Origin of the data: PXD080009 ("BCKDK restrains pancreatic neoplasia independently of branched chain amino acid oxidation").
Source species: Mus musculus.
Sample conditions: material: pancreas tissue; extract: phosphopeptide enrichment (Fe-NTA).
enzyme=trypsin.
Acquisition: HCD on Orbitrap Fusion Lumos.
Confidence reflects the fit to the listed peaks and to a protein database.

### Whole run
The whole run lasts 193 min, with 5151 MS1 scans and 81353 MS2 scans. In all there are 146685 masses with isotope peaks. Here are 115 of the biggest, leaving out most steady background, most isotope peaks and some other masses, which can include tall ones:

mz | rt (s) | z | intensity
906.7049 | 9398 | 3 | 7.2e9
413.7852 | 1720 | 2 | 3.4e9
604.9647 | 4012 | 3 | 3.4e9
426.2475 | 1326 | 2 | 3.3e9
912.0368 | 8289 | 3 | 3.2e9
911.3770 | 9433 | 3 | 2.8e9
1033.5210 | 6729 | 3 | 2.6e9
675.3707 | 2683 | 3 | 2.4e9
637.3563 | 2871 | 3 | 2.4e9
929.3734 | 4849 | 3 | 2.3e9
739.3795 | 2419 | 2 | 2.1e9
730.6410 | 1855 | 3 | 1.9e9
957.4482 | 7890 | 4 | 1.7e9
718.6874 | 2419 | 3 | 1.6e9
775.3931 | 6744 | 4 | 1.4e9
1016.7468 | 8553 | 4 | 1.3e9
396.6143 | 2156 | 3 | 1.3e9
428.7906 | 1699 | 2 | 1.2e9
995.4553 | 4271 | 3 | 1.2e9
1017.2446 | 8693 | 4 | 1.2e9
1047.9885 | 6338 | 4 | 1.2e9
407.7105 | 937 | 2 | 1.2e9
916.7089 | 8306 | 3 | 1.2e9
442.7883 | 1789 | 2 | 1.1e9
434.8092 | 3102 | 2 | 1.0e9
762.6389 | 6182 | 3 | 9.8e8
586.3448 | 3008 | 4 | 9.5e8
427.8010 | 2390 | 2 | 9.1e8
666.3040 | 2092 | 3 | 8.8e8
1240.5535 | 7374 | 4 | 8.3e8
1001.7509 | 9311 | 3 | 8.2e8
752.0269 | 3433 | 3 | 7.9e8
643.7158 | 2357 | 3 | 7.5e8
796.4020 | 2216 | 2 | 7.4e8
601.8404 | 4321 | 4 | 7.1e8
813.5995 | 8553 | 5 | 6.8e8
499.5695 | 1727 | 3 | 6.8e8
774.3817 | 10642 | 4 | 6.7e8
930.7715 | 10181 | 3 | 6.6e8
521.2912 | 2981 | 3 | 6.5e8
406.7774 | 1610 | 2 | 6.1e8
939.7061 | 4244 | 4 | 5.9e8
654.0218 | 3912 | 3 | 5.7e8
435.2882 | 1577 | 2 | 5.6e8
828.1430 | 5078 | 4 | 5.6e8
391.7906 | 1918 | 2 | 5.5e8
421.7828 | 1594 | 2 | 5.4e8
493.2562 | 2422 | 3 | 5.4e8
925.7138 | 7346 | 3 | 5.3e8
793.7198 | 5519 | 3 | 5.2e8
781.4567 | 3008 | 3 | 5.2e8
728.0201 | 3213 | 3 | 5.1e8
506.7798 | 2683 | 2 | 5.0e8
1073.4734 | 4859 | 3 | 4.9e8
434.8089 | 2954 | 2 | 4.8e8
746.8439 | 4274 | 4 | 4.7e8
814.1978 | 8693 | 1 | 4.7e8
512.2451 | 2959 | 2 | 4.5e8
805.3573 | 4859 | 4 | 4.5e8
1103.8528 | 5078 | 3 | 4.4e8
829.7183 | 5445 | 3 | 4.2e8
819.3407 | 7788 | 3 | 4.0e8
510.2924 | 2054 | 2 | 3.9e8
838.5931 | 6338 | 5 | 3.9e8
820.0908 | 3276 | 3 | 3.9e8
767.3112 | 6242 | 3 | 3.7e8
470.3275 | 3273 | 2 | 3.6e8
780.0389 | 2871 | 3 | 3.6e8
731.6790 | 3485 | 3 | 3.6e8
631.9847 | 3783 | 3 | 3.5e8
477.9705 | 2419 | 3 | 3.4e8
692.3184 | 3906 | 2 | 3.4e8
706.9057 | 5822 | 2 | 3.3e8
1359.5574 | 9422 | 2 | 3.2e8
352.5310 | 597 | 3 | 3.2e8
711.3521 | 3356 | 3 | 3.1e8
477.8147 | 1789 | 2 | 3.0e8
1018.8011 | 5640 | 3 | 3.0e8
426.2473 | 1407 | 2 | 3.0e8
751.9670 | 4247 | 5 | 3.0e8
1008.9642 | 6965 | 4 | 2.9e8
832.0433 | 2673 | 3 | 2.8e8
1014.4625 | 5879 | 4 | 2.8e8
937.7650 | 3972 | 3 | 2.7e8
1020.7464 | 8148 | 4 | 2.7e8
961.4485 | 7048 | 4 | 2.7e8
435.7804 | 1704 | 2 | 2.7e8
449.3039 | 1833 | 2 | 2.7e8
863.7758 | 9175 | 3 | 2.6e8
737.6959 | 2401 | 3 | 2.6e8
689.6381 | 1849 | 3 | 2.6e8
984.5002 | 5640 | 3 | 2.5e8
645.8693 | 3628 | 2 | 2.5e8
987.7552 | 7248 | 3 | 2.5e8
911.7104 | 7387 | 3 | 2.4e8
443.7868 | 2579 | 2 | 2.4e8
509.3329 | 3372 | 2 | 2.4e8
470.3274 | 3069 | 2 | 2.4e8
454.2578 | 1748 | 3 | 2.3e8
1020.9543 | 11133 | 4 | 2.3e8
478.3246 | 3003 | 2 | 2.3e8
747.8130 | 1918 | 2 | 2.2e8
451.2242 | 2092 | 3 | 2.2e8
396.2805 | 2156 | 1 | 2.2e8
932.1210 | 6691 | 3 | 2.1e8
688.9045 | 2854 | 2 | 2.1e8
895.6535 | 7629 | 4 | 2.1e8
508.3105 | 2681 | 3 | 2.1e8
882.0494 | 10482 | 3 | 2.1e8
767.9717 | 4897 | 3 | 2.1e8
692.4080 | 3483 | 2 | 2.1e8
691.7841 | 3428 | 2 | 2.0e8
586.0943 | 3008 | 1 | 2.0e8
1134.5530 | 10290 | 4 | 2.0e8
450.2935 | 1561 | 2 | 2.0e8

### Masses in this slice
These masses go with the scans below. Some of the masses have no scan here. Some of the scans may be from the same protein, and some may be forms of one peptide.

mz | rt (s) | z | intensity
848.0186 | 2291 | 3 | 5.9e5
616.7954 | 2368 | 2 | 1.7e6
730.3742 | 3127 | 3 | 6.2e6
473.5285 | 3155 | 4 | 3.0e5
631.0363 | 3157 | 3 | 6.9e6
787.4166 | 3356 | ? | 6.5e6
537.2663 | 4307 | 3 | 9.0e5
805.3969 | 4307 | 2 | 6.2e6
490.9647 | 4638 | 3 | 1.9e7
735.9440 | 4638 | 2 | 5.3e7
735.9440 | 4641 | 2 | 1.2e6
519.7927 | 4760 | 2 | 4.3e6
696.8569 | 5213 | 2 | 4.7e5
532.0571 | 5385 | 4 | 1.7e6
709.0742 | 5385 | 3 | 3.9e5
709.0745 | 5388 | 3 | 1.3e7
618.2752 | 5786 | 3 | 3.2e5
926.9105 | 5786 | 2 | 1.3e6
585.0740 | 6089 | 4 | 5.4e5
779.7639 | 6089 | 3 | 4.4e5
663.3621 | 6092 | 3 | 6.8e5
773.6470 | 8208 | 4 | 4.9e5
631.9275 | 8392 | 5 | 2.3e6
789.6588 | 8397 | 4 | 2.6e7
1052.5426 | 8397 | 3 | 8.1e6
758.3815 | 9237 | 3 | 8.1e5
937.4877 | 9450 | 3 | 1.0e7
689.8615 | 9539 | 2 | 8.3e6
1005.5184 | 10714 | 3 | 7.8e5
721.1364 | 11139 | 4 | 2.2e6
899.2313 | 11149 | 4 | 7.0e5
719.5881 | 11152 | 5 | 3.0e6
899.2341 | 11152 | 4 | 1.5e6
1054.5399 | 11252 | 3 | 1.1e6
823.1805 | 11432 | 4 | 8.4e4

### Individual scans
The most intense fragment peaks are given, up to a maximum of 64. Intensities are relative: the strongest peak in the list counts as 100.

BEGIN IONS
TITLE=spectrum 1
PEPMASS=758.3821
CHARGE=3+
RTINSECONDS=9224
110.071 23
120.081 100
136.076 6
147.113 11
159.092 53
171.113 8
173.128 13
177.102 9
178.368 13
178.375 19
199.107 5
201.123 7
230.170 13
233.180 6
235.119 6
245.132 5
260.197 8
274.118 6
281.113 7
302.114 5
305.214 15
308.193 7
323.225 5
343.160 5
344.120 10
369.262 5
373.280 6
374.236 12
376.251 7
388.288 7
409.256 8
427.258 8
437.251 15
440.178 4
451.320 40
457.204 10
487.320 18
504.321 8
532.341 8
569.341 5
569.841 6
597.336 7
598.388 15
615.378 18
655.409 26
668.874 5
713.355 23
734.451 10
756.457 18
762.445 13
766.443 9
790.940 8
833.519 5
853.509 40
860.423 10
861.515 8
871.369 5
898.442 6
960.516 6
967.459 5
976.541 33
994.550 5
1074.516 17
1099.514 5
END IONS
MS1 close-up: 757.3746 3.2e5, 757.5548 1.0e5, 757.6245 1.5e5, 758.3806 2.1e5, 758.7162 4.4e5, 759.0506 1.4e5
Best hit: (+304.21)-S(+79.97)IQFVDWC(+57.02)PTGFK(+304.21)
Match probability: 0.99
From: Tubulin alpha-1B chain (Tuba1b, P05213) (or a close relative)
Peak annotations: 120.081 immonium F, 159.092 immonium W, 171.113 int PT-CO, 199.107 int PT, 274.118 int DW-CO, 302.114 int DW, 305.214 tag ion, 427.258 y_5²⁺, 451.320 y_1, 487.320 b_2-H3PO4, 598.388 y_2, 615.378 b_3-H3PO4, 655.409 y_3, 713.355 b_3, 756.457 y_4, 762.445 b_4-H3PO4, 853.509 y_5, 860.423 b_4, 861.515 b_5-H3PO4, 976.541 b_6-H3PO4, 1074.516 b_6

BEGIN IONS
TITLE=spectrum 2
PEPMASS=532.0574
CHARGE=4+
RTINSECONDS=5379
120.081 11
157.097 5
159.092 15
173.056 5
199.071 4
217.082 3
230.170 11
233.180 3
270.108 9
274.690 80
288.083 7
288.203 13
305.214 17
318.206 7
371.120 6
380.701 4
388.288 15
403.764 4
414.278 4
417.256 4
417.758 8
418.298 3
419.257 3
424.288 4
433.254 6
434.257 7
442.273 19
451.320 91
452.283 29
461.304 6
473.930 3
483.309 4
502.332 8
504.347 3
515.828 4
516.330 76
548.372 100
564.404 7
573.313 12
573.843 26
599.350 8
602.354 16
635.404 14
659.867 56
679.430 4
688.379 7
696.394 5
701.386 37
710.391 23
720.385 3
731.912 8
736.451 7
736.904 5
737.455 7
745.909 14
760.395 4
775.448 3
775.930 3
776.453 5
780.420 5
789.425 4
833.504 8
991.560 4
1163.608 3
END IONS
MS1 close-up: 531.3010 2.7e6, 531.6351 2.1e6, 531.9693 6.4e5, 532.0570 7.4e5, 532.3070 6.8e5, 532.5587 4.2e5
Best hit: (+304.21)-FFK(+304.21)N(+0.98)GDTASPK(+304.21)
Match probability: 0.99
From: Protein disulfide-isomerase (P4hb, P09103)
Peak annotations: 120.081 immonium F, 173.056 int N(+0.98)G, 199.071 int DT-H2O, 217.082 int DT, 274.690 y_2²⁺, 288.083 int N(+0.98)GD, 305.214 tag ion, 318.206 y_3²⁺, 424.288 a_1, 451.320 y_1, 452.283 b_1, 516.330 b_3²⁺, 548.372 y_2, 573.843 b_4²⁺, 599.350 b_2, 602.354 b_5²⁺, 635.404 y_3, 659.867 b_6²⁺, 701.386 b_7-H2O²⁺, 710.391 b_7²⁺, 720.385 int K(+304.21)N(+0.98)GD, 736.904 b_8-H2O²⁺, 745.909 b_8²⁺, 780.420 b_9-H2O²⁺, 789.425 b_9²⁺

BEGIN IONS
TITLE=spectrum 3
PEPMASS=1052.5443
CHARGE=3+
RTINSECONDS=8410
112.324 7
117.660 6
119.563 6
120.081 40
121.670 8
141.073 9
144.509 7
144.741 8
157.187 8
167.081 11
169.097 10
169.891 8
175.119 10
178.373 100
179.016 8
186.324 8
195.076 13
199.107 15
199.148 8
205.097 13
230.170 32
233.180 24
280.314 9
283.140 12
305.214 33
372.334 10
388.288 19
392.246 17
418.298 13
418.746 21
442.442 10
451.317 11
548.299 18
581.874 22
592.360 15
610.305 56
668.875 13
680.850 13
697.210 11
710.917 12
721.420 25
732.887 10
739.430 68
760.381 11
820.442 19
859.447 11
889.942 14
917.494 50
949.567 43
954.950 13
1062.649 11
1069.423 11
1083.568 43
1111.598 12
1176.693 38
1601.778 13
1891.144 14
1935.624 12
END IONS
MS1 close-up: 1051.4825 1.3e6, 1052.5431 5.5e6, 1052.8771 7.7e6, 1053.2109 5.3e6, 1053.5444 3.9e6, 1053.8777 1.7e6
Best hit: (+304.21)-SLSFPILNPALSQSSQPS(+79.97)PPLPGSHGR
Match probability: 0.90
From: RING finger protein 214 (Rnf214, Q8BFU3)
Peak annotations: 120.081 immonium F, 169.097 int PA, 175.119 y_1, 283.140 int NPA, 305.214 tag ion, 392.246 b_1, 592.360 b_3, 610.305 y_6, 721.420 b_4-H2O, 739.430 b_4, 820.442 y_8, 917.494 y_9, 949.567 b_6, 1062.649 b_7, 1083.568 y_11-H3PO4, 1176.693 b_8

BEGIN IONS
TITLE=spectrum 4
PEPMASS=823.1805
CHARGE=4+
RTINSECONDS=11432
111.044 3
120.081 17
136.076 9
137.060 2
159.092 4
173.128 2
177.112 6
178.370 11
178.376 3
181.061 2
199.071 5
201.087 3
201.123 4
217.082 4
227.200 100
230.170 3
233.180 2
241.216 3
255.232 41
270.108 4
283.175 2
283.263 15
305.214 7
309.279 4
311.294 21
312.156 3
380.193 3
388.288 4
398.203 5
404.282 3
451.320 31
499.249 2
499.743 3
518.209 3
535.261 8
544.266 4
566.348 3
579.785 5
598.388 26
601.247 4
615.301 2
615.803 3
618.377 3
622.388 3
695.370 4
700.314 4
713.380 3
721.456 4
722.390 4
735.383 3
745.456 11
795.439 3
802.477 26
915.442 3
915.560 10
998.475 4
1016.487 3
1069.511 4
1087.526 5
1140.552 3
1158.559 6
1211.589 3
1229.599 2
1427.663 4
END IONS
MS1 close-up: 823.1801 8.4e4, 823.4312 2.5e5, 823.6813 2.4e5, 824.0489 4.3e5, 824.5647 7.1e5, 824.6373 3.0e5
Best hit: TGPAATTLSDTAAAESLVDSSEVTVIGFFK(+304.21)
Match probability: 0.90
From: Protein disulfide-isomerase (P4hb, P09103)
Peak annotations: 120.081 immonium F, 305.214 tag ion, 380.193 b_5-H2O, 398.203 b_5, 451.320 y_1, 499.249 b_6, 598.388 y_2, 695.370 b_8-H2O, 713.380 b_8, 745.456 y_3, 802.477 y_4, 915.442 b_10, 915.560 y_5, 998.475 b_11-H2O, 1016.487 b_11, 1069.511 b_12-H2O, 1087.526 b_12, 1140.552 b_13-H2O, 1158.559 b_13, 1211.589 b_14-H2O, 1229.599 b_14, 1427.663 b_16-H2O

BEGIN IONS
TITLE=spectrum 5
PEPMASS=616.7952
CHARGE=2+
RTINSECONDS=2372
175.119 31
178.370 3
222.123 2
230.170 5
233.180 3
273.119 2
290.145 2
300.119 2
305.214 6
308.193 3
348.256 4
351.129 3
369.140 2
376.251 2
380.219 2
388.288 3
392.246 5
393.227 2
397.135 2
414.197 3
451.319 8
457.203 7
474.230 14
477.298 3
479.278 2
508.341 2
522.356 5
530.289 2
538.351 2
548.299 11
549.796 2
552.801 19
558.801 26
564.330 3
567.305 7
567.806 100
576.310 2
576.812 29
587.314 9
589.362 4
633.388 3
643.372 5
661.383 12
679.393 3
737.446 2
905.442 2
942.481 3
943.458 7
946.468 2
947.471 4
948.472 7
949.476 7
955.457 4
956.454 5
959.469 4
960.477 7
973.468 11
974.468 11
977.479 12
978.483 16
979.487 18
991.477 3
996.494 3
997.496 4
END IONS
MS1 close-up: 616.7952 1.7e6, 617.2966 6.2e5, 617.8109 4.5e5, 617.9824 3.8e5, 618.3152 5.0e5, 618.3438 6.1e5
Best hit: (+304.21)-SSS(+79.97)LPSDR
Match probability: 0.98
From: DENN domain-containing protein 4C (Dennd4c, A6H8H2)
Peak annotations: 175.119 y_1, 273.119 y_2-NH3, 290.145 y_2, 300.119 int PSD, 305.214 tag ion, 392.246 b_1, 457.203 y_4-NH3, 474.230 y_4, 479.278 b_2, 548.299 b_3-H3PO4, 567.806 parent-H3PO4²⁺, 587.314 y_5, 661.383 b_4-H3PO4

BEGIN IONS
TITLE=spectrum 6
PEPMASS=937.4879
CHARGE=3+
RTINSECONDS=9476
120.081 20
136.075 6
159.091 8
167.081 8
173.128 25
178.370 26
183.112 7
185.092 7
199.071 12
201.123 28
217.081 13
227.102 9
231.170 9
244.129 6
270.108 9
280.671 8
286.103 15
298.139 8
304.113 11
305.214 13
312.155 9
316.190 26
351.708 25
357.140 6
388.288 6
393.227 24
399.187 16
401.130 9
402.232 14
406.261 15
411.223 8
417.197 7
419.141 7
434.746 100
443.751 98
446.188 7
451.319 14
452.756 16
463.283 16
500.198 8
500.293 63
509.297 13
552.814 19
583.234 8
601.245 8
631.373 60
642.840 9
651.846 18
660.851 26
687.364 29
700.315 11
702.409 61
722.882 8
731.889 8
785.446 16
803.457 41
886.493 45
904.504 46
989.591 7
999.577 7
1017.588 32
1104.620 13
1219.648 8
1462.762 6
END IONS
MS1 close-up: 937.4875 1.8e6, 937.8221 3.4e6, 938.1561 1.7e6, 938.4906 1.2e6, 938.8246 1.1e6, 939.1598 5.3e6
Best hit: (+304.21)-TGPAATTLSDTAAAESLVDSSEVTVI
Match probability: 0.90
From: Protein disulfide-isomerase (P4hb, P09103)
Peak annotations: 231.170 y_2, 244.129 int AAT, 286.103 int SDT-H2O, 304.113 int SDT, 305.214 tag ion, 406.261 b_1, 417.197 int TLSD, 419.141 int DSSE, 463.283 b_2, 631.373 b_4, 702.409 b_5, 785.446 b_6-H2O, 803.457 b_6, 886.493 b_7-H2O, 904.504 b_7, 989.591 a_8, 999.577 b_8-H2O, 1017.588 b_8, 1104.620 b_9, 1219.648 b_10, 1462.762 b_13

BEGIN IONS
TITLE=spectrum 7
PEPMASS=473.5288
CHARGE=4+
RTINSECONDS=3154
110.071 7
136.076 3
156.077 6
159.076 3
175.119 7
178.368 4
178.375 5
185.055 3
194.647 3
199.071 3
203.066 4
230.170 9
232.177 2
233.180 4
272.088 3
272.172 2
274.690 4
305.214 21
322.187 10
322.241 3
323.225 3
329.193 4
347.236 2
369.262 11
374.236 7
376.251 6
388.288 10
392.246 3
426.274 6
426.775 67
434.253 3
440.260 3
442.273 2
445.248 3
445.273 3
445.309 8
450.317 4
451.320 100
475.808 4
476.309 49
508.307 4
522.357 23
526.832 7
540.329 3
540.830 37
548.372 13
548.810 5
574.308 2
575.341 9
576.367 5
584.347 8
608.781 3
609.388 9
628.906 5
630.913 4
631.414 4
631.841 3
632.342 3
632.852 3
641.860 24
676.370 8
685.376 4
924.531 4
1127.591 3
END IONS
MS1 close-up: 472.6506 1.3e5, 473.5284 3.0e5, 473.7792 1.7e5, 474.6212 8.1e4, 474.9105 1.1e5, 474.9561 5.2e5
Best hit: (+304.21)-K(+304.21)DVESDSAK(+304.21)
Match probability: 0.99
From: Protein disulfide-isomerase (P4hb, P09103)
Peak annotations: 159.076 int SA, 185.055 int SD-H2O, 203.066 int SD, 305.214 tag ion, 369.262 b_1²⁺, 426.775 b_2²⁺, 451.320 y_1, 476.309 b_3²⁺, 522.357 y_2, 540.830 b_4²⁺, 575.341 b_5-H2O²⁺, 584.347 b_5²⁺, 609.388 y_3, 632.852 b_6-H2O²⁺, 641.860 b_6²⁺, 676.370 b_7-H2O²⁺, 685.376 b_7²⁺

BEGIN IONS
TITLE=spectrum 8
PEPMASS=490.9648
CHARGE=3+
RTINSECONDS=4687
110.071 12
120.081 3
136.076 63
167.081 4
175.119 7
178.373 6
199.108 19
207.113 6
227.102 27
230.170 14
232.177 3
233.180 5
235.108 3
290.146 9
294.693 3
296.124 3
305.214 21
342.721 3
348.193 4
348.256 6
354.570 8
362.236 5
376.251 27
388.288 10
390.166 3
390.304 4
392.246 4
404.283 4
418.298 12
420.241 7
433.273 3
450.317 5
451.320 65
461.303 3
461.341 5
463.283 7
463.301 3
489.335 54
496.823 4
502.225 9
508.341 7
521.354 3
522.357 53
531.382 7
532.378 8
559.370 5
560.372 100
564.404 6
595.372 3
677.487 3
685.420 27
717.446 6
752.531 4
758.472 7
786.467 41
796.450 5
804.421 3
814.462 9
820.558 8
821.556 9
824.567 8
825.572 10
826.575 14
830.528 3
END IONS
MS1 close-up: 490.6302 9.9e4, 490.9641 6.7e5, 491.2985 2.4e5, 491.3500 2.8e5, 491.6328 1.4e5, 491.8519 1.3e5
Best hit: (+304.21)-ALAPEYAK(+304.21)
Match probability: 0.99
From: Protein disulfide-isomerase (P4hb, P09103)
Peak annotations: 136.076 immonium Y, 199.108 int PE-CO, 207.113 int YA-CO, 227.102 int PE, 235.108 int YA, 305.214 tag ion, 348.256 a_1, 376.251 b_1, 390.166 int PEY, 451.320 y_1, 461.341 a_2, 489.335 b_2, 522.357 y_2, 532.378 a_3, 560.372 b_3, 685.420 y_3, 758.472 a_5, 786.467 b_5, 796.450 y_4-H2O, 814.462 y_4

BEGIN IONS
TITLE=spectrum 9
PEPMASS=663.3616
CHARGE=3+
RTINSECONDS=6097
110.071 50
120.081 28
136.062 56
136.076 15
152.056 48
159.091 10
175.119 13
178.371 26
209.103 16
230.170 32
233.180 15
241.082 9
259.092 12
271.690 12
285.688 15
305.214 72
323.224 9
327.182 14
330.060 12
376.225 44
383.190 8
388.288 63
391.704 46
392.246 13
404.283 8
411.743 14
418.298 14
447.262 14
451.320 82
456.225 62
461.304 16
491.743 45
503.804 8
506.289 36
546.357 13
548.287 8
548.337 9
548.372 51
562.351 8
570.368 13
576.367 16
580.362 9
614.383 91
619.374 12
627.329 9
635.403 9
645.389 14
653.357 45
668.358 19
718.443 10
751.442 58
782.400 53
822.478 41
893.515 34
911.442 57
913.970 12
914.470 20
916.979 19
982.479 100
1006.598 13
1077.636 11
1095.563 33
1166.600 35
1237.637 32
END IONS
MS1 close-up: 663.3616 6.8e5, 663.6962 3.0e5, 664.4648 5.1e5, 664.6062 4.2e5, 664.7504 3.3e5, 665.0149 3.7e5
Best hit: (+304.21)-SNFEEALAAHK(+304.21)Y
Match probability: 0.99
From: Protein disulfide-isomerase (P4hb, P09103)
Peak annotations: 110.071 immonium H, 120.081 immonium F, 136.076 immonium Y, 209.103 int AH, 241.082 int EE-H2O, 259.092 int EE, 305.214 tag ion, 376.225 y_3²⁺, 392.246 b_1, 411.743 y_4²⁺, 447.262 y_5²⁺, 503.804 y_6²⁺, 506.289 b_2, 570.368 int HK(+304.21), 614.383 y_2, 653.357 b_3, 668.358 y_9²⁺, 751.442 y_3, 782.400 b_4, 822.478 y_4, 893.515 y_5, 911.442 b_5, 982.479 b_6, 1006.598 y_6, 1077.636 y_7, 1095.563 b_7, 1166.600 b_8, 1237.637 b_9

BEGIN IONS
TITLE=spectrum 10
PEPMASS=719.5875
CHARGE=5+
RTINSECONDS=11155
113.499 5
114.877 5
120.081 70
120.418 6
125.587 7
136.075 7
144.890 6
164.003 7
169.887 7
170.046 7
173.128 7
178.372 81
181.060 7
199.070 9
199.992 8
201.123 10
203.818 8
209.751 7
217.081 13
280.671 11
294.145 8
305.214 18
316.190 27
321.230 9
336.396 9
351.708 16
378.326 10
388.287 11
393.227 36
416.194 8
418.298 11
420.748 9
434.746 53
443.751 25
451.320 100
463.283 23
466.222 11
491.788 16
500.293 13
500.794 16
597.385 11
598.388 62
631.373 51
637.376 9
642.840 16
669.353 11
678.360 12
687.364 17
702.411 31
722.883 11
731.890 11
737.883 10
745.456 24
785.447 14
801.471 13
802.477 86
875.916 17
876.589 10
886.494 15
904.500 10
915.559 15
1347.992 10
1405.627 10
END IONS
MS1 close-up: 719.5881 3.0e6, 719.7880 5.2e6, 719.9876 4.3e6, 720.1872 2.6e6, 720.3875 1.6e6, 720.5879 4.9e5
Compared with scan 4, this peptide measures about 304.21 Da heavier. Recurring here: scan 4's y_1, y_2, y_3, y_4 and y_5. Moved by the same mass: that scan's b_5 to 702.411.
Best hit: (+304.21)-TGPAATTLSDTAAAESLVDSSEVTVIGFFK(+304.21)
Match probability: 0.90
From: Protein disulfide-isomerase (P4hb, P09103)
Peak annotations: 120.081 immonium F, 173.128 int LS-CO, 199.070 int DT-H2O, 201.123 int LS, 217.081 int DT, 305.214 tag ion, 393.227 y_4-NH3²⁺, 451.320 y_1, 463.283 b_2, 598.388 y_2, 631.373 b_4, 702.411 b_5, 745.456 y_3, 785.447 b_6-H2O, 802.477 y_4, 886.494 b_7-H2O, 904.500 b_7, 915.559 y_5

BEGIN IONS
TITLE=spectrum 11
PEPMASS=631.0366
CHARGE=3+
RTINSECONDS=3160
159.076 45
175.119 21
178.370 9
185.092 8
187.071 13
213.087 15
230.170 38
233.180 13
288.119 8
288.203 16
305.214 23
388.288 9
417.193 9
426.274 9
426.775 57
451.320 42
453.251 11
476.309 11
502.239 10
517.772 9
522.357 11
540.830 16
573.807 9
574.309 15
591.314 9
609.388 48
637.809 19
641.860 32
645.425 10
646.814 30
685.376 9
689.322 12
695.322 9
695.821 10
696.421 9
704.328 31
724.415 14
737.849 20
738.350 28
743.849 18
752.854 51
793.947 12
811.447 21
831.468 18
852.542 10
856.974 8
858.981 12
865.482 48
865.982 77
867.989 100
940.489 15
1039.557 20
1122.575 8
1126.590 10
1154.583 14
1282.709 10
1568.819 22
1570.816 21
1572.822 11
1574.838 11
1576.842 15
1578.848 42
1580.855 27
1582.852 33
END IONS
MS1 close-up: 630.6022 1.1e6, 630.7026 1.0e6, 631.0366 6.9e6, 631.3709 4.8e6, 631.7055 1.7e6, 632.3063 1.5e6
The same neutral mass as scan 7, at another charge and at about the same time. Shared peaks include that scan's b_2²⁺, b_3²⁺, b_4²⁺, b_6²⁺, b_7²⁺, y_1, y_2 and y_3.
Best hit: (+304.21)-K(+304.21)DVESDSAK(+304.21)
Match probability: 0.99
From: Protein disulfide-isomerase (P4hb, P09103)
Peak annotations: 305.214 tag ion, 426.775 b_2²⁺, 451.320 y_1, 476.309 b_3²⁺, 522.357 y_2, 540.830 b_4²⁺, 609.388 y_3, 641.860 b_6²⁺, 685.376 b_7²⁺, 724.415 y_4, 811.447 y_5, 852.542 b_2, 940.489 y_6, 1039.557 y_7, 1154.583 y_8, 1282.709 b_6

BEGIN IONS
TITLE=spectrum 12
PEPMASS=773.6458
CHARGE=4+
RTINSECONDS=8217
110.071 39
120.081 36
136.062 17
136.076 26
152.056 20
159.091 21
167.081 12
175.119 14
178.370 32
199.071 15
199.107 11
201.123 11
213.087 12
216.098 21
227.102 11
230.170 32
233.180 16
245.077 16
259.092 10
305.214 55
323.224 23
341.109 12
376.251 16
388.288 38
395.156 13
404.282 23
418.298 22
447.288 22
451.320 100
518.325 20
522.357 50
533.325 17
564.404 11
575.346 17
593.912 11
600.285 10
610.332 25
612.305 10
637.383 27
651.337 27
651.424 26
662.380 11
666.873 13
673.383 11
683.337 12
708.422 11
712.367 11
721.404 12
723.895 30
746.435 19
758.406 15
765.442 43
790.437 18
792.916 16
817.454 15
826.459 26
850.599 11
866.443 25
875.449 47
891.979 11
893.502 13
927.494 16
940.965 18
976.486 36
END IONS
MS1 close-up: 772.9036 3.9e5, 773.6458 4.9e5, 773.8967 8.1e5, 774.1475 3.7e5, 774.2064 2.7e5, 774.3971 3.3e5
Best hit: (+304.21)-K(+304.21)SS(+79.97)LDLNSSEMAIMMGADAK(+304.21)
Match probability: 0.65
Not ruled out: (+304.21)-K(+304.21)S(+79.97)SLDLNSSEMAIMMGADAK(+304.21), probability 0.35
Too few site-determining ions to place the modification firmly.
From: DENN domain-containing protein 4C (Dennd4c, A6H8H2)
Peak annotations (top candidate): 305.214 tag ion, 447.288 b_3-H3PO4²⁺, 451.320 y_1, 522.357 y_2, 610.332 b_5²⁺, 637.383 y_3, 666.873 b_6²⁺, 708.422 y_4, 723.895 b_7²⁺, 758.406 b_8-H2O²⁺, 765.442 y_5, 826.459 b_10-H3PO4²⁺, 866.443 b_10-H2O²⁺, 875.449 b_10²⁺, 891.979 b_11-H3PO4²⁺, 927.494 b_12-H3PO4²⁺, 940.965 b_11²⁺, 976.486 b_12²⁺

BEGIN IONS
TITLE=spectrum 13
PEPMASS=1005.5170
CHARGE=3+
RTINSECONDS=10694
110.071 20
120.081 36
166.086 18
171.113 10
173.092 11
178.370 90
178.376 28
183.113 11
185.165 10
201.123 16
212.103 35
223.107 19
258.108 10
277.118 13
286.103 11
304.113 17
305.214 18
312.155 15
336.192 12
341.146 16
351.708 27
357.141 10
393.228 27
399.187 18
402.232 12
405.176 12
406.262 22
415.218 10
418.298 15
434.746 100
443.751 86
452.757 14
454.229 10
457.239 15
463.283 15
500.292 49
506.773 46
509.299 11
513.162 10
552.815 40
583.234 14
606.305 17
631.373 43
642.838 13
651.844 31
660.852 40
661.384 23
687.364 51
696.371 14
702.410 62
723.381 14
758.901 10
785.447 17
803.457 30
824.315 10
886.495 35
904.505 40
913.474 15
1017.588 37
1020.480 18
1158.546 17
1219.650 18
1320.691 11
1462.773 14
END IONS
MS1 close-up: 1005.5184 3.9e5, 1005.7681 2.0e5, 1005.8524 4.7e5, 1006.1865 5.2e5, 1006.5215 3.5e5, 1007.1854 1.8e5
Relative to scan 6, this peptide measures about 204.09 Da heavier. Shared peaks include scan 6's b_2, b_4, b_5, b_6, b_7, b_8, b_10 and b_13.
Best hit: (+304.21)-TGPAATTLSDTAAAESLVDSSEVTVIGF
Match probability: 0.90
From: Protein disulfide-isomerase (P4hb, P09103)
Peak annotations: 120.081 immonium F, 166.086 y_1, 223.107 y_2, 286.103 int SDT-H2O, 304.113 int SDT, 305.214 tag ion, 336.192 y_3, 406.262 b_1, 415.218 int SLVD, 463.283 b_2, 631.373 b_4, 702.410 b_5, 785.447 b_6-H2O, 803.457 b_6, 886.495 b_7-H2O, 904.505 b_7, 1017.588 b_8, 1219.650 b_10, 1320.691 b_11, 1462.773 b_13

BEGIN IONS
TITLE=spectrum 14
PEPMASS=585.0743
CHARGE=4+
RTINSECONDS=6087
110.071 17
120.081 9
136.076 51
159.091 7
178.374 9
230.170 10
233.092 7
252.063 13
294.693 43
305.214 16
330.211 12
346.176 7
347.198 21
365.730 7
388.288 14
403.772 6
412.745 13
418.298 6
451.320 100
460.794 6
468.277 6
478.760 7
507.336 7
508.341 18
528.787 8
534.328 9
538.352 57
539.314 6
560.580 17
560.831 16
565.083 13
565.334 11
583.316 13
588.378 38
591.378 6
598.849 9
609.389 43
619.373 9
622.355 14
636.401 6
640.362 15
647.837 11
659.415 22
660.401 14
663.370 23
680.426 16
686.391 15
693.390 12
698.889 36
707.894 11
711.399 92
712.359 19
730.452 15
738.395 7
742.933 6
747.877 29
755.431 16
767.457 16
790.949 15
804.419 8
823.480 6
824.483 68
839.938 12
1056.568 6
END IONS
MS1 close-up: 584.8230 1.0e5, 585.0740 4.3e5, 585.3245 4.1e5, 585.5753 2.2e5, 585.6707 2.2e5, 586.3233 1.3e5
Best hit: (+304.21)-K(+304.21)S(+79.97)NFEEALAAHK(+304.21)
Match probability: 0.99
From: Protein disulfide-isomerase (P4hb, P09103)
Peak annotations: 110.071 immonium H, 120.081 immonium F, 294.693 y_2²⁺, 305.214 tag ion, 330.211 y_3²⁺, 365.730 y_4²⁺, 403.772 b_2-H3PO4²⁺, 451.320 y_1, 460.794 b_3-H3PO4²⁺, 534.328 b_4-H3PO4²⁺, 560.580 parent-H3PO4⁴⁺, 560.831 parent-H3PO4⁴⁺+i, 583.316 b_4²⁺, 588.378 y_2, 598.849 b_5-H3PO4²⁺, 647.837 b_5²⁺, 659.415 y_3, 663.370 b_6-H3PO4²⁺, 698.889 b_7-H3PO4²⁺, 712.359 b_6²⁺, 730.452 y_4, 747.877 b_7²⁺, 755.431 b_8-H3PO4²⁺, 790.949 b_9-H3PO4²⁺, 804.419 b_8²⁺, 839.938 b_9²⁺
Likely co-fragmented peptide: (+304.21)-YATALYSAASK(+304.21)/3 at m/z 585.34, with 538.352 y_2, 539.314 b_2, 609.389 y_3, 640.362 b_3, 680.426 y_4, 711.399 b_4, 767.457 y_5, 824.483 b_5

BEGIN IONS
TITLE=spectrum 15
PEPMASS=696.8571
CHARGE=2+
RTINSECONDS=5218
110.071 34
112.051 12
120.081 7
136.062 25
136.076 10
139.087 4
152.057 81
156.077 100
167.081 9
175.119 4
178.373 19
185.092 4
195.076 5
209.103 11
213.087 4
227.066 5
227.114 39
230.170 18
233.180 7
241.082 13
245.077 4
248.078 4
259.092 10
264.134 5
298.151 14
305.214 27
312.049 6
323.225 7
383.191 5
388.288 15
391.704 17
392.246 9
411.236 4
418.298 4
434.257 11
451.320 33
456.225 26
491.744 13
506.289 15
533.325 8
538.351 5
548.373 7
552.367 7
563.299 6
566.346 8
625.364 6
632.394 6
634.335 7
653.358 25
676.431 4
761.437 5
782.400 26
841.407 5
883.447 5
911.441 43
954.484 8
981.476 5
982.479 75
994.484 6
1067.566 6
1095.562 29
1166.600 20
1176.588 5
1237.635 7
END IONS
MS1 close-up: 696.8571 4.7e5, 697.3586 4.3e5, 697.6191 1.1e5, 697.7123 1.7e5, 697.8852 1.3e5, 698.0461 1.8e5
Relative to scan 9, this peptide measures about 595.36 Da lighter. Shared peaks include that scan's b_2, b_3, b_4, b_5, b_6, b_7, b_8 and b_9. Moved by the same mass: that scan's y_3 to 156.077 (y_1 here), y_4 to 227.114 (y_2 here), y_5 to 298.151 (y_3 here), y_6 to 411.236 (y_4 here).
Best hit: (+304.21)-SNFEEALAAH
Match probability: 0.99
From: Protein disulfide-isomerase (P4hb, P09103)
Peak annotations: 110.071 immonium H, 120.081 immonium F, 156.077 y_1, 209.103 y_2-H2O, 227.114 y_2, 241.082 int EE-H2O, 259.092 int EE, 298.151 y_3, 305.214 tag ion, 392.246 b_1, 411.236 y_4, 506.289 b_2, 625.364 a_3, 653.358 b_3, 782.400 b_4, 883.447 a_5, 911.441 b_5, 954.484 a_6, 982.479 b_6, 1067.566 a_7, 1095.562 b_7, 1166.600 b_8, 1237.635 b_9

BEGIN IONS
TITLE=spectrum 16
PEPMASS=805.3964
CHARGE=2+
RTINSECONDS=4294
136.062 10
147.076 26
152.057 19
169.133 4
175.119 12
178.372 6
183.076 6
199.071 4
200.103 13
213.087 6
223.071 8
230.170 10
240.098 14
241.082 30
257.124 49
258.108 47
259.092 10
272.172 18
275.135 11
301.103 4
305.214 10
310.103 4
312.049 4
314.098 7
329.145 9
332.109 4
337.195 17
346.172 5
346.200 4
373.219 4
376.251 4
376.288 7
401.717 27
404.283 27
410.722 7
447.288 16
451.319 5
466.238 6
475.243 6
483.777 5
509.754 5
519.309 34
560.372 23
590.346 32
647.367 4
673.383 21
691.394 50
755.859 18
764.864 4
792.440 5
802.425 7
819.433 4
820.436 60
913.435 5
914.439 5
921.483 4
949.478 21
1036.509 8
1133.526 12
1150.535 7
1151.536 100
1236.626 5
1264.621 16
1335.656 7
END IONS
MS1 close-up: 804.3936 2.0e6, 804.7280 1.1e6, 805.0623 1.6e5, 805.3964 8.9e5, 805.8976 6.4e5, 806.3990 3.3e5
Best hit: (+304.21)-VDATEESDLAQQ
Match probability: 0.99
From: Protein disulfide-isomerase (P4hb, P09103)
Peak annotations: 147.076 y_1, 200.103 int AQ, 241.082 int EE-H2O, 257.124 y_2-H2O, 258.108 y_2-NH3, 259.092 int EE, 275.135 y_2, 305.214 tag ion, 314.098 int ESD-H2O, 329.145 y_3-NH3, 332.109 int ESD, 346.172 y_3, 376.288 a_1, 404.283 b_1, 519.309 b_2, 590.346 b_3, 673.383 b_4-H2O, 691.394 b_4, 792.440 a_5, 802.425 b_5-H2O, 820.436 b_5, 921.483 a_6, 949.478 b_6, 1036.509 b_7, 1133.526 b_8-H2O, 1151.536 b_8, 1236.626 a_9, 1264.621 b_9, 1335.656 b_10

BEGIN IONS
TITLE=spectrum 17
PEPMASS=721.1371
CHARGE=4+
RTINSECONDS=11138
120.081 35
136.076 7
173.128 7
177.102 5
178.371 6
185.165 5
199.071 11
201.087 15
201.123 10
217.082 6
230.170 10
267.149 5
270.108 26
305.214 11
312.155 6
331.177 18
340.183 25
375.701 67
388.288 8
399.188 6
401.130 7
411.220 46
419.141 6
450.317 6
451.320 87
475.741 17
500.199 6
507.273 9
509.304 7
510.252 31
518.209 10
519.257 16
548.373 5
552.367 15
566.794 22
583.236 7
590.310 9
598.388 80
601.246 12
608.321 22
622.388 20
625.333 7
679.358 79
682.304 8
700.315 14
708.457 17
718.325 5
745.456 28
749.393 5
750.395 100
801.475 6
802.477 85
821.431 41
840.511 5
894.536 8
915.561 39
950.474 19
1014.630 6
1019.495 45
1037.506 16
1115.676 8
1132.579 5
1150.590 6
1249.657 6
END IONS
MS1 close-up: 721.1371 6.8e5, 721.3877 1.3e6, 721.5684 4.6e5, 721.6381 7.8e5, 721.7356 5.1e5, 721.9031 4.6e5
Relative to scan 4, the neutral mass is about 408.17 Da lighter. Shared peaks include scan 4's y_1, y_2, y_3, y_4 and y_5. Moved by the same mass: that scan's b_10 to 507.273 (b_2 here), b_11 to 608.321 (b_3 here), b_12 to 679.358 (b_4 here), b_13 to 750.395 (b_5 here), b_14 to 821.431 (b_6 here).
Best hit: (+304.21)-SDTAAAESLVDSSEVTVIGFFK(+304.21)
Match probability: 0.99
From: Protein disulfide-isomerase (P4hb, P09103)
Peak annotations: 120.081 immonium F, 173.128 int SL-CO, 199.071 int DT-H2O, 201.087 int AE, 201.123 int SL, 217.082 int DT, 305.214 tag ion, 419.141 int DSSE, 451.320 y_1, 507.273 b_2, 590.310 b_3-H2O, 598.388 y_2, 608.321 b_3, 679.358 b_4, 745.456 y_3, 750.395 b_5, 802.477 y_4, 821.431 b_6, 915.561 y_5, 950.474 b_7, 1014.630 y_6, 1019.495 b_8-H2O, 1037.506 b_8, 1115.676 y_7, 1132.579 b_9-H2O, 1150.590 b_9, 1249.657 b_10

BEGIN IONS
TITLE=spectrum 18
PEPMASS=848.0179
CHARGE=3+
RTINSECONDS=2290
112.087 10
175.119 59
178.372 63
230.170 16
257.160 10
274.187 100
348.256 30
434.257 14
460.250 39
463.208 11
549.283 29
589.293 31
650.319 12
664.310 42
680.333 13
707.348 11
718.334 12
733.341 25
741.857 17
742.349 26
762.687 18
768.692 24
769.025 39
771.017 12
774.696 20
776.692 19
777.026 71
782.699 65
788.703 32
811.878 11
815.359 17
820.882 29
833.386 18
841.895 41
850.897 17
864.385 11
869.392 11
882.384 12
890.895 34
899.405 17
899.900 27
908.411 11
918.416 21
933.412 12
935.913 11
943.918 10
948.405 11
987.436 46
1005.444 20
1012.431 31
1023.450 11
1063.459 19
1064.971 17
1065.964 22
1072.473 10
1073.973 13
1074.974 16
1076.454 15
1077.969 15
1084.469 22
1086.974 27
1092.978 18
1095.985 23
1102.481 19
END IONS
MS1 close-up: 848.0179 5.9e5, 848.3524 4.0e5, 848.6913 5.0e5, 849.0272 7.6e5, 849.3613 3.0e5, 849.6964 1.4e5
Best hit: (+304.21)-EDDAES(+79.97)GGRRS(+79.97)EAEEGEVR
Match probability: 0.99
From: Band 4.1-like protein 1 (Epb41l1, Q9Z2H5)
Peak annotations: 112.087 immonium R-NH3, 175.119 y_1, 257.160 y_2-NH3, 274.187 y_2, 434.257 b_1, 460.250 y_4, 549.283 b_2, 589.293 y_5, 650.319 y_11-H3PO4²⁺, 664.310 b_3, 680.333 b_10-H3PO4²⁺, 707.348 y_13-H3PO4²⁺, 718.334 y_6, 815.359 parent-H3PO4³⁺, 864.385 b_5, 918.416 y_8, 933.412 b_6-H3PO4, 948.405 y_17-H3PO4²⁺, 987.436 y_9-H3PO4

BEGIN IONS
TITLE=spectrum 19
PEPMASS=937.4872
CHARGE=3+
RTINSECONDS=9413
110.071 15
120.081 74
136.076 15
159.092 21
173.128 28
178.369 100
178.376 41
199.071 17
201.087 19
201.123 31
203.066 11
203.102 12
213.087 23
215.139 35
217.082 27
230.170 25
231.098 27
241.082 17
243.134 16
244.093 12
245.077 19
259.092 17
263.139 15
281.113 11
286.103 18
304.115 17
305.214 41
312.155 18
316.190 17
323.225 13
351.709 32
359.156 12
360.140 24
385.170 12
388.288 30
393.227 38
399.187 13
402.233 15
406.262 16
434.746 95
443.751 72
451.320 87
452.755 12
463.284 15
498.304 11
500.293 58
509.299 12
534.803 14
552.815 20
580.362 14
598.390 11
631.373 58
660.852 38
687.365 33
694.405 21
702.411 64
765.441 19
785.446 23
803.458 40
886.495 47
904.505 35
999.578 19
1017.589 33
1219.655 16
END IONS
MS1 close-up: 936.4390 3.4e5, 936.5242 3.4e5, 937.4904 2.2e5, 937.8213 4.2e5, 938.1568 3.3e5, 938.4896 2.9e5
Same precursor as scan 6. The peaks in common include that scan's b_1, b_2, b_4, b_5, b_6, b_7, b_8 and b_10.
Best hit: (+304.21)-TGPAATTLSDTAAAESLVDSSEVTVI
Match probability: 0.90
From: Protein disulfide-isomerase (P4hb, P09103)
Peak annotations: 286.103 int SDT-H2O, 304.115 int SDT, 305.214 tag ion, 359.156 int DTAA, 406.262 b_1, 463.284 b_2, 631.373 b_4, 702.411 b_5, 785.446 b_6-H2O, 803.458 b_6, 886.495 b_7-H2O, 904.505 b_7, 999.578 b_8-H2O, 1017.589 b_8, 1219.655 b_10

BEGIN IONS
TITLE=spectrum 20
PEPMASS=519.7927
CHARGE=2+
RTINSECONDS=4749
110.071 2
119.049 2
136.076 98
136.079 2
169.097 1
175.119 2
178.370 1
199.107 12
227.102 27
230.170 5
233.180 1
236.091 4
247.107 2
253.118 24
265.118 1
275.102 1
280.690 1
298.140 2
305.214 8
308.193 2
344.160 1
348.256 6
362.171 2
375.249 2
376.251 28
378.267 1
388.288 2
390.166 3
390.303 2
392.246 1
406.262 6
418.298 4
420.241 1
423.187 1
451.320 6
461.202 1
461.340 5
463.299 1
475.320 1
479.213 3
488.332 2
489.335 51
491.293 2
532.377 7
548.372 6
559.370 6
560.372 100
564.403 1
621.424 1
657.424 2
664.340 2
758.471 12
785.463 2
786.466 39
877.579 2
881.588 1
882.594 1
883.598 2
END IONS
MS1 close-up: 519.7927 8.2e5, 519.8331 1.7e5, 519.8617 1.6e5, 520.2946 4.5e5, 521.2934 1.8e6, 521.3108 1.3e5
Against scan 8, this peptide measures about 432.30 Da lighter. Shared peaks include scan 8's b_1, b_2, b_3 and b_5. Shifted by that mass: that scan's y_3 to 253.118 (y_2 here).
Best hit: (+304.21)-ALAPEYA
Match probability: 0.85
From: Protein disulfide-isomerase (P4hb, P09103)
Peak annotations: 136.076 immonium Y, 169.097 int AP, 199.107 int PE-CO, 227.102 int PE, 253.118 y_2, 298.140 int APE, 305.214 tag ion, 348.256 a_1, 376.251 b_1, 390.166 int PEY, 461.202 y_4-H2O, 461.340 a_2, 479.213 y_4, 489.335 b_2, 532.377 a_3, 560.372 b_3, 657.424 b_4, 758.471 a_5, 786.466 b_5

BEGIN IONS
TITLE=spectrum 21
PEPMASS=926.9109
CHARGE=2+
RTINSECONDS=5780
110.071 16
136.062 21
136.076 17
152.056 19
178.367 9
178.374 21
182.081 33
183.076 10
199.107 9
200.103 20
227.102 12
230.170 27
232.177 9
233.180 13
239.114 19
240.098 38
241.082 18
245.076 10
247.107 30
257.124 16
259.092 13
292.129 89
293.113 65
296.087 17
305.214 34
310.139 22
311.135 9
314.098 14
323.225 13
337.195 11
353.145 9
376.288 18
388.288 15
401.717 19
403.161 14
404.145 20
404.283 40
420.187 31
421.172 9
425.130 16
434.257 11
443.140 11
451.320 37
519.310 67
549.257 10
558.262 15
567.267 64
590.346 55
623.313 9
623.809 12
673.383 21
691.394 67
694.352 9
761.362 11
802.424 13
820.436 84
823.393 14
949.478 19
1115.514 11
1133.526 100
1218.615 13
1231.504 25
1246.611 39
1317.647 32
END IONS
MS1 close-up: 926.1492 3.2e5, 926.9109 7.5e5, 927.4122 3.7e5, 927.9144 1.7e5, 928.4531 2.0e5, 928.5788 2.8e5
Against scan 16, this peptide measures about 243.03 Da heavier. Shared peaks include scan 16's b_1, b_2, b_3, b_4, b_5 and b_6.
Best hit: (+304.21)-VDATEES(+79.97)DLAQQY
Match probability: 0.99
From: Protein disulfide-isomerase (P4hb, P09103)
Peak annotations: 136.076 immonium Y, 182.081 y_1, 200.103 int AQ, 241.082 int EE-H2O, 257.124 int QQ, 259.092 int EE, 292.129 y_2-H2O, 293.113 y_2-NH3, 305.214 tag ion, 310.139 y_2, 376.288 a_1, 404.283 b_1, 420.187 y_3-H2O, 421.172 y_3-NH3, 519.310 b_2, 590.346 b_3, 673.383 b_4-H2O, 691.394 b_4, 802.424 b_5-H2O, 820.436 b_5, 949.478 b_6, 1133.526 b_8-H3PO4, 1231.504 b_8, 1246.611 b_9-H3PO4, 1317.647 b_10-H3PO4

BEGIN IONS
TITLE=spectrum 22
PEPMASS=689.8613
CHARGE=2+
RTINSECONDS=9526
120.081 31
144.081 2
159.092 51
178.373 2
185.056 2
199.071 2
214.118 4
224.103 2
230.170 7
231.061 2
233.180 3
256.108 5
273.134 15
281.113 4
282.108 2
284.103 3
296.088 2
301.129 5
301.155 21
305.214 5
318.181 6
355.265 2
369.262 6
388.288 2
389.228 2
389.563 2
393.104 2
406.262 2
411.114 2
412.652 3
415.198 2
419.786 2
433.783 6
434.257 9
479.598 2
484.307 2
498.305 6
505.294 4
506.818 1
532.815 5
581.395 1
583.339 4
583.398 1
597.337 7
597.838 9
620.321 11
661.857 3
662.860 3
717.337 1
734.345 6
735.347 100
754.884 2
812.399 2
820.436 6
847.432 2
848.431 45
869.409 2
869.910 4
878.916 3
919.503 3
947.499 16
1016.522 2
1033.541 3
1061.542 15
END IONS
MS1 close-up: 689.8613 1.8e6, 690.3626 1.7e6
Best hit: (+304.21)-EADDIVNWL
Match probability: 0.99
From: Protein disulfide-isomerase (P4hb, P09103)
Peak annotations: 159.092 immonium W, 214.118 int VN, 231.061 int DD, 273.134 int NW-CO, 301.129 int NW, 305.214 tag ion, 318.181 y_2, 406.262 a_1, 415.198 y_3-NH3, 434.257 b_1, 505.294 b_2, 620.321 b_3, 717.337 b_4-H2O, 735.347 b_4, 820.436 a_5, 848.431 b_5, 919.503 a_6, 947.499 b_6, 1033.541 a_7, 1061.542 b_7

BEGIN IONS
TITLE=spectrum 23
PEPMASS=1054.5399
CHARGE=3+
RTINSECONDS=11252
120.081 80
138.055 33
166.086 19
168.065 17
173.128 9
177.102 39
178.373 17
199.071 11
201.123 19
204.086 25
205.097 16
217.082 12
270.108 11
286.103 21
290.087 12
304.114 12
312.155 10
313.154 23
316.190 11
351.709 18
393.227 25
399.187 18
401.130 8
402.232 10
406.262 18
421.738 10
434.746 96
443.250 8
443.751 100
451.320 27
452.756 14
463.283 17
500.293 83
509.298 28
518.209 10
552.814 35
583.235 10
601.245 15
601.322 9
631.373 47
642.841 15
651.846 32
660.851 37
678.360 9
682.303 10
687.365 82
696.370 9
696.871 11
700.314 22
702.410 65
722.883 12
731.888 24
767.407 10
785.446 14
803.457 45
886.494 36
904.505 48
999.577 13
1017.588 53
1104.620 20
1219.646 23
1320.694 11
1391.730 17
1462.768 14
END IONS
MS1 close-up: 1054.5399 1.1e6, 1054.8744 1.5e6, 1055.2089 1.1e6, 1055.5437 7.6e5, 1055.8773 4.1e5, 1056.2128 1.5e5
Compared with scan 13, this peptide measures about 147.07 Da heavier. Recurring here: that scan's b_5, b_6, b_7, b_8, b_10, b_11, b_13 and y_1.
Best hit: (+304.21)-TGPAATTLSDTAAAESLVDSSEVTVIGFF
Match probability: 0.99
From: Protein disulfide-isomerase (P4hb, P09103)
Peak annotations: 120.081 immonium F, 166.086 y_1, 286.103 int SDT-H2O, 304.114 int SDT, 313.154 y_2, 406.262 b_1, 463.283 b_2, 631.373 b_4, 702.410 b_5, 785.446 b_6-H2O, 803.457 b_6, 886.494 b_7-H2O, 904.505 b_7, 999.577 b_8-H2O, 1017.588 b_8, 1104.620 b_9, 1219.646 b_10, 1320.694 b_11, 1391.730 b_12, 1462.768 b_13

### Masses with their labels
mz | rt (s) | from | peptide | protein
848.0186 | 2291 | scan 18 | (+304.21)-EDDAES(+79.97)GGRRS(+79.97)EAEEGEVR | Epb41l1
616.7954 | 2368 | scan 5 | (+304.21)-SSS(+79.97)LPSDR | Dennd4c
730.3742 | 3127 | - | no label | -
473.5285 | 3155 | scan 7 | (+304.21)-K(+304.21)DVESDSAK(+304.21) | P4hb
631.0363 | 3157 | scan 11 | (+304.21)-K(+304.21)DVESDSAK(+304.21) | P4hb
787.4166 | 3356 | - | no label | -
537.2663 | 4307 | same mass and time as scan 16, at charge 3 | (+304.21)-VDATEESDLAQQ | P4hb
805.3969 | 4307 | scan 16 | (+304.21)-VDATEESDLAQQ | P4hb
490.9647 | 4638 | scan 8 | (+304.21)-ALAPEYAK(+304.21) | P4hb
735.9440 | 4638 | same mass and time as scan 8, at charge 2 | (+304.21)-ALAPEYAK(+304.21) | P4hb
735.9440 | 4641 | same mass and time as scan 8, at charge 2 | (+304.21)-ALAPEYAK(+304.21) | P4hb
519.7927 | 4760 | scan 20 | (+304.21)-ALAPEYA | P4hb
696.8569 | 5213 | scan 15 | (+304.21)-SNFEEALAAH | P4hb
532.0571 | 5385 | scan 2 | (+304.21)-FFK(+304.21)N(+0.98)GDTASPK(+304.21) | P4hb
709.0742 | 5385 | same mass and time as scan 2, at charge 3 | (+304.21)-FFK(+304.21)N(+0.98)GDTASPK(+304.21) | P4hb
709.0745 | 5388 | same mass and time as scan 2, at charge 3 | (+304.21)-FFK(+304.21)N(+0.98)GDTASPK(+304.21) | P4hb
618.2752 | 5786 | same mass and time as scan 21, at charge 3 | (+304.21)-VDATEES(+79.97)DLAQQY | P4hb
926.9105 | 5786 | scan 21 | (+304.21)-VDATEES(+79.97)DLAQQY | P4hb
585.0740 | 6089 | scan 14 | (+304.21)-K(+304.21)S(+79.97)NFEEALAAHK(+304.21) | P4hb
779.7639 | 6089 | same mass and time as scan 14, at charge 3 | (+304.21)-K(+304.21)S(+79.97)NFEEALAAHK(+304.21) | P4hb
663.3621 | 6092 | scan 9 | (+304.21)-SNFEEALAAHK(+304.21)Y | P4hb
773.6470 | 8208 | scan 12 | (+304.21)-K(+304.21)SS(+79.97)LDLNSSEMAIMMGADAK(+304.21) (site uncertain) | Dennd4c
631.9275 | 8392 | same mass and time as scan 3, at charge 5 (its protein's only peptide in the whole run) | (+304.21)-SLSFPILNPALSQSSQPS(+79.97)PPLPGSHGR | Rnf214 (rests on one peptide)
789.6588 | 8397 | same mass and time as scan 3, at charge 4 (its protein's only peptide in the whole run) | (+304.21)-SLSFPILNPALSQSSQPS(+79.97)PPLPGSHGR | Rnf214 (rests on one peptide)
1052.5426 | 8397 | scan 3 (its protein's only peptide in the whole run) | (+304.21)-SLSFPILNPALSQSSQPS(+79.97)PPLPGSHGR | Rnf214 (rests on one peptide)
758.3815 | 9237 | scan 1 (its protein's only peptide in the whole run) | (+304.21)-S(+79.97)IQFVDWC(+57.02)PTGFK(+304.21) | Tuba1b (or a close relative) (rests on one peptide)
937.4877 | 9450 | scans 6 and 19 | (+304.21)-TGPAATTLSDTAAAESLVDSSEVTVI | P4hb
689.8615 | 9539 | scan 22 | (+304.21)-EADDIVNWL | P4hb
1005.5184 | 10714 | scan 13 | (+304.21)-TGPAATTLSDTAAAESLVDSSEVTVIGF | P4hb
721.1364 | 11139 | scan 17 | (+304.21)-SDTAAAESLVDSSEVTVIGFFK(+304.21) | P4hb
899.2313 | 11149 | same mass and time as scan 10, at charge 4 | (+304.21)-TGPAATTLSDTAAAESLVDSSEVTVIGFFK(+304.21) | P4hb
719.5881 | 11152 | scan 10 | (+304.21)-TGPAATTLSDTAAAESLVDSSEVTVIGFFK(+304.21) | P4hb
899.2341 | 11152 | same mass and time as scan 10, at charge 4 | (+304.21)-TGPAATTLSDTAAAESLVDSSEVTVIGFFK(+304.21) | P4hb
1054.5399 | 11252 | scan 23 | (+304.21)-TGPAATTLSDTAAAESLVDSSEVTVIGFF | P4hb
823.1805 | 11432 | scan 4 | TGPAATTLSDTAAAESLVDSSEVTVIGFFK(+304.21) | P4hb

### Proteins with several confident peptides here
- Scans 2, 4, 6, 7, 8, 9, 10, 11, 13, 14, 15, 16, 17, 19, 20, 21, 22 and 23: 15 peptides of Protein disulfide-isomerase (P4hb, P09103). These scans cover residues 33-45, 60-67, 84-96, 106-116, 123-131 and 135-172 of its 509 residues.
- Scans 5 and 12: 2 peptides of DENN domain-containing protein 4C (Dennd4c, A6H8H2). These scans cover residues 1056-1075 and 1272-1279 of its 1906 residues.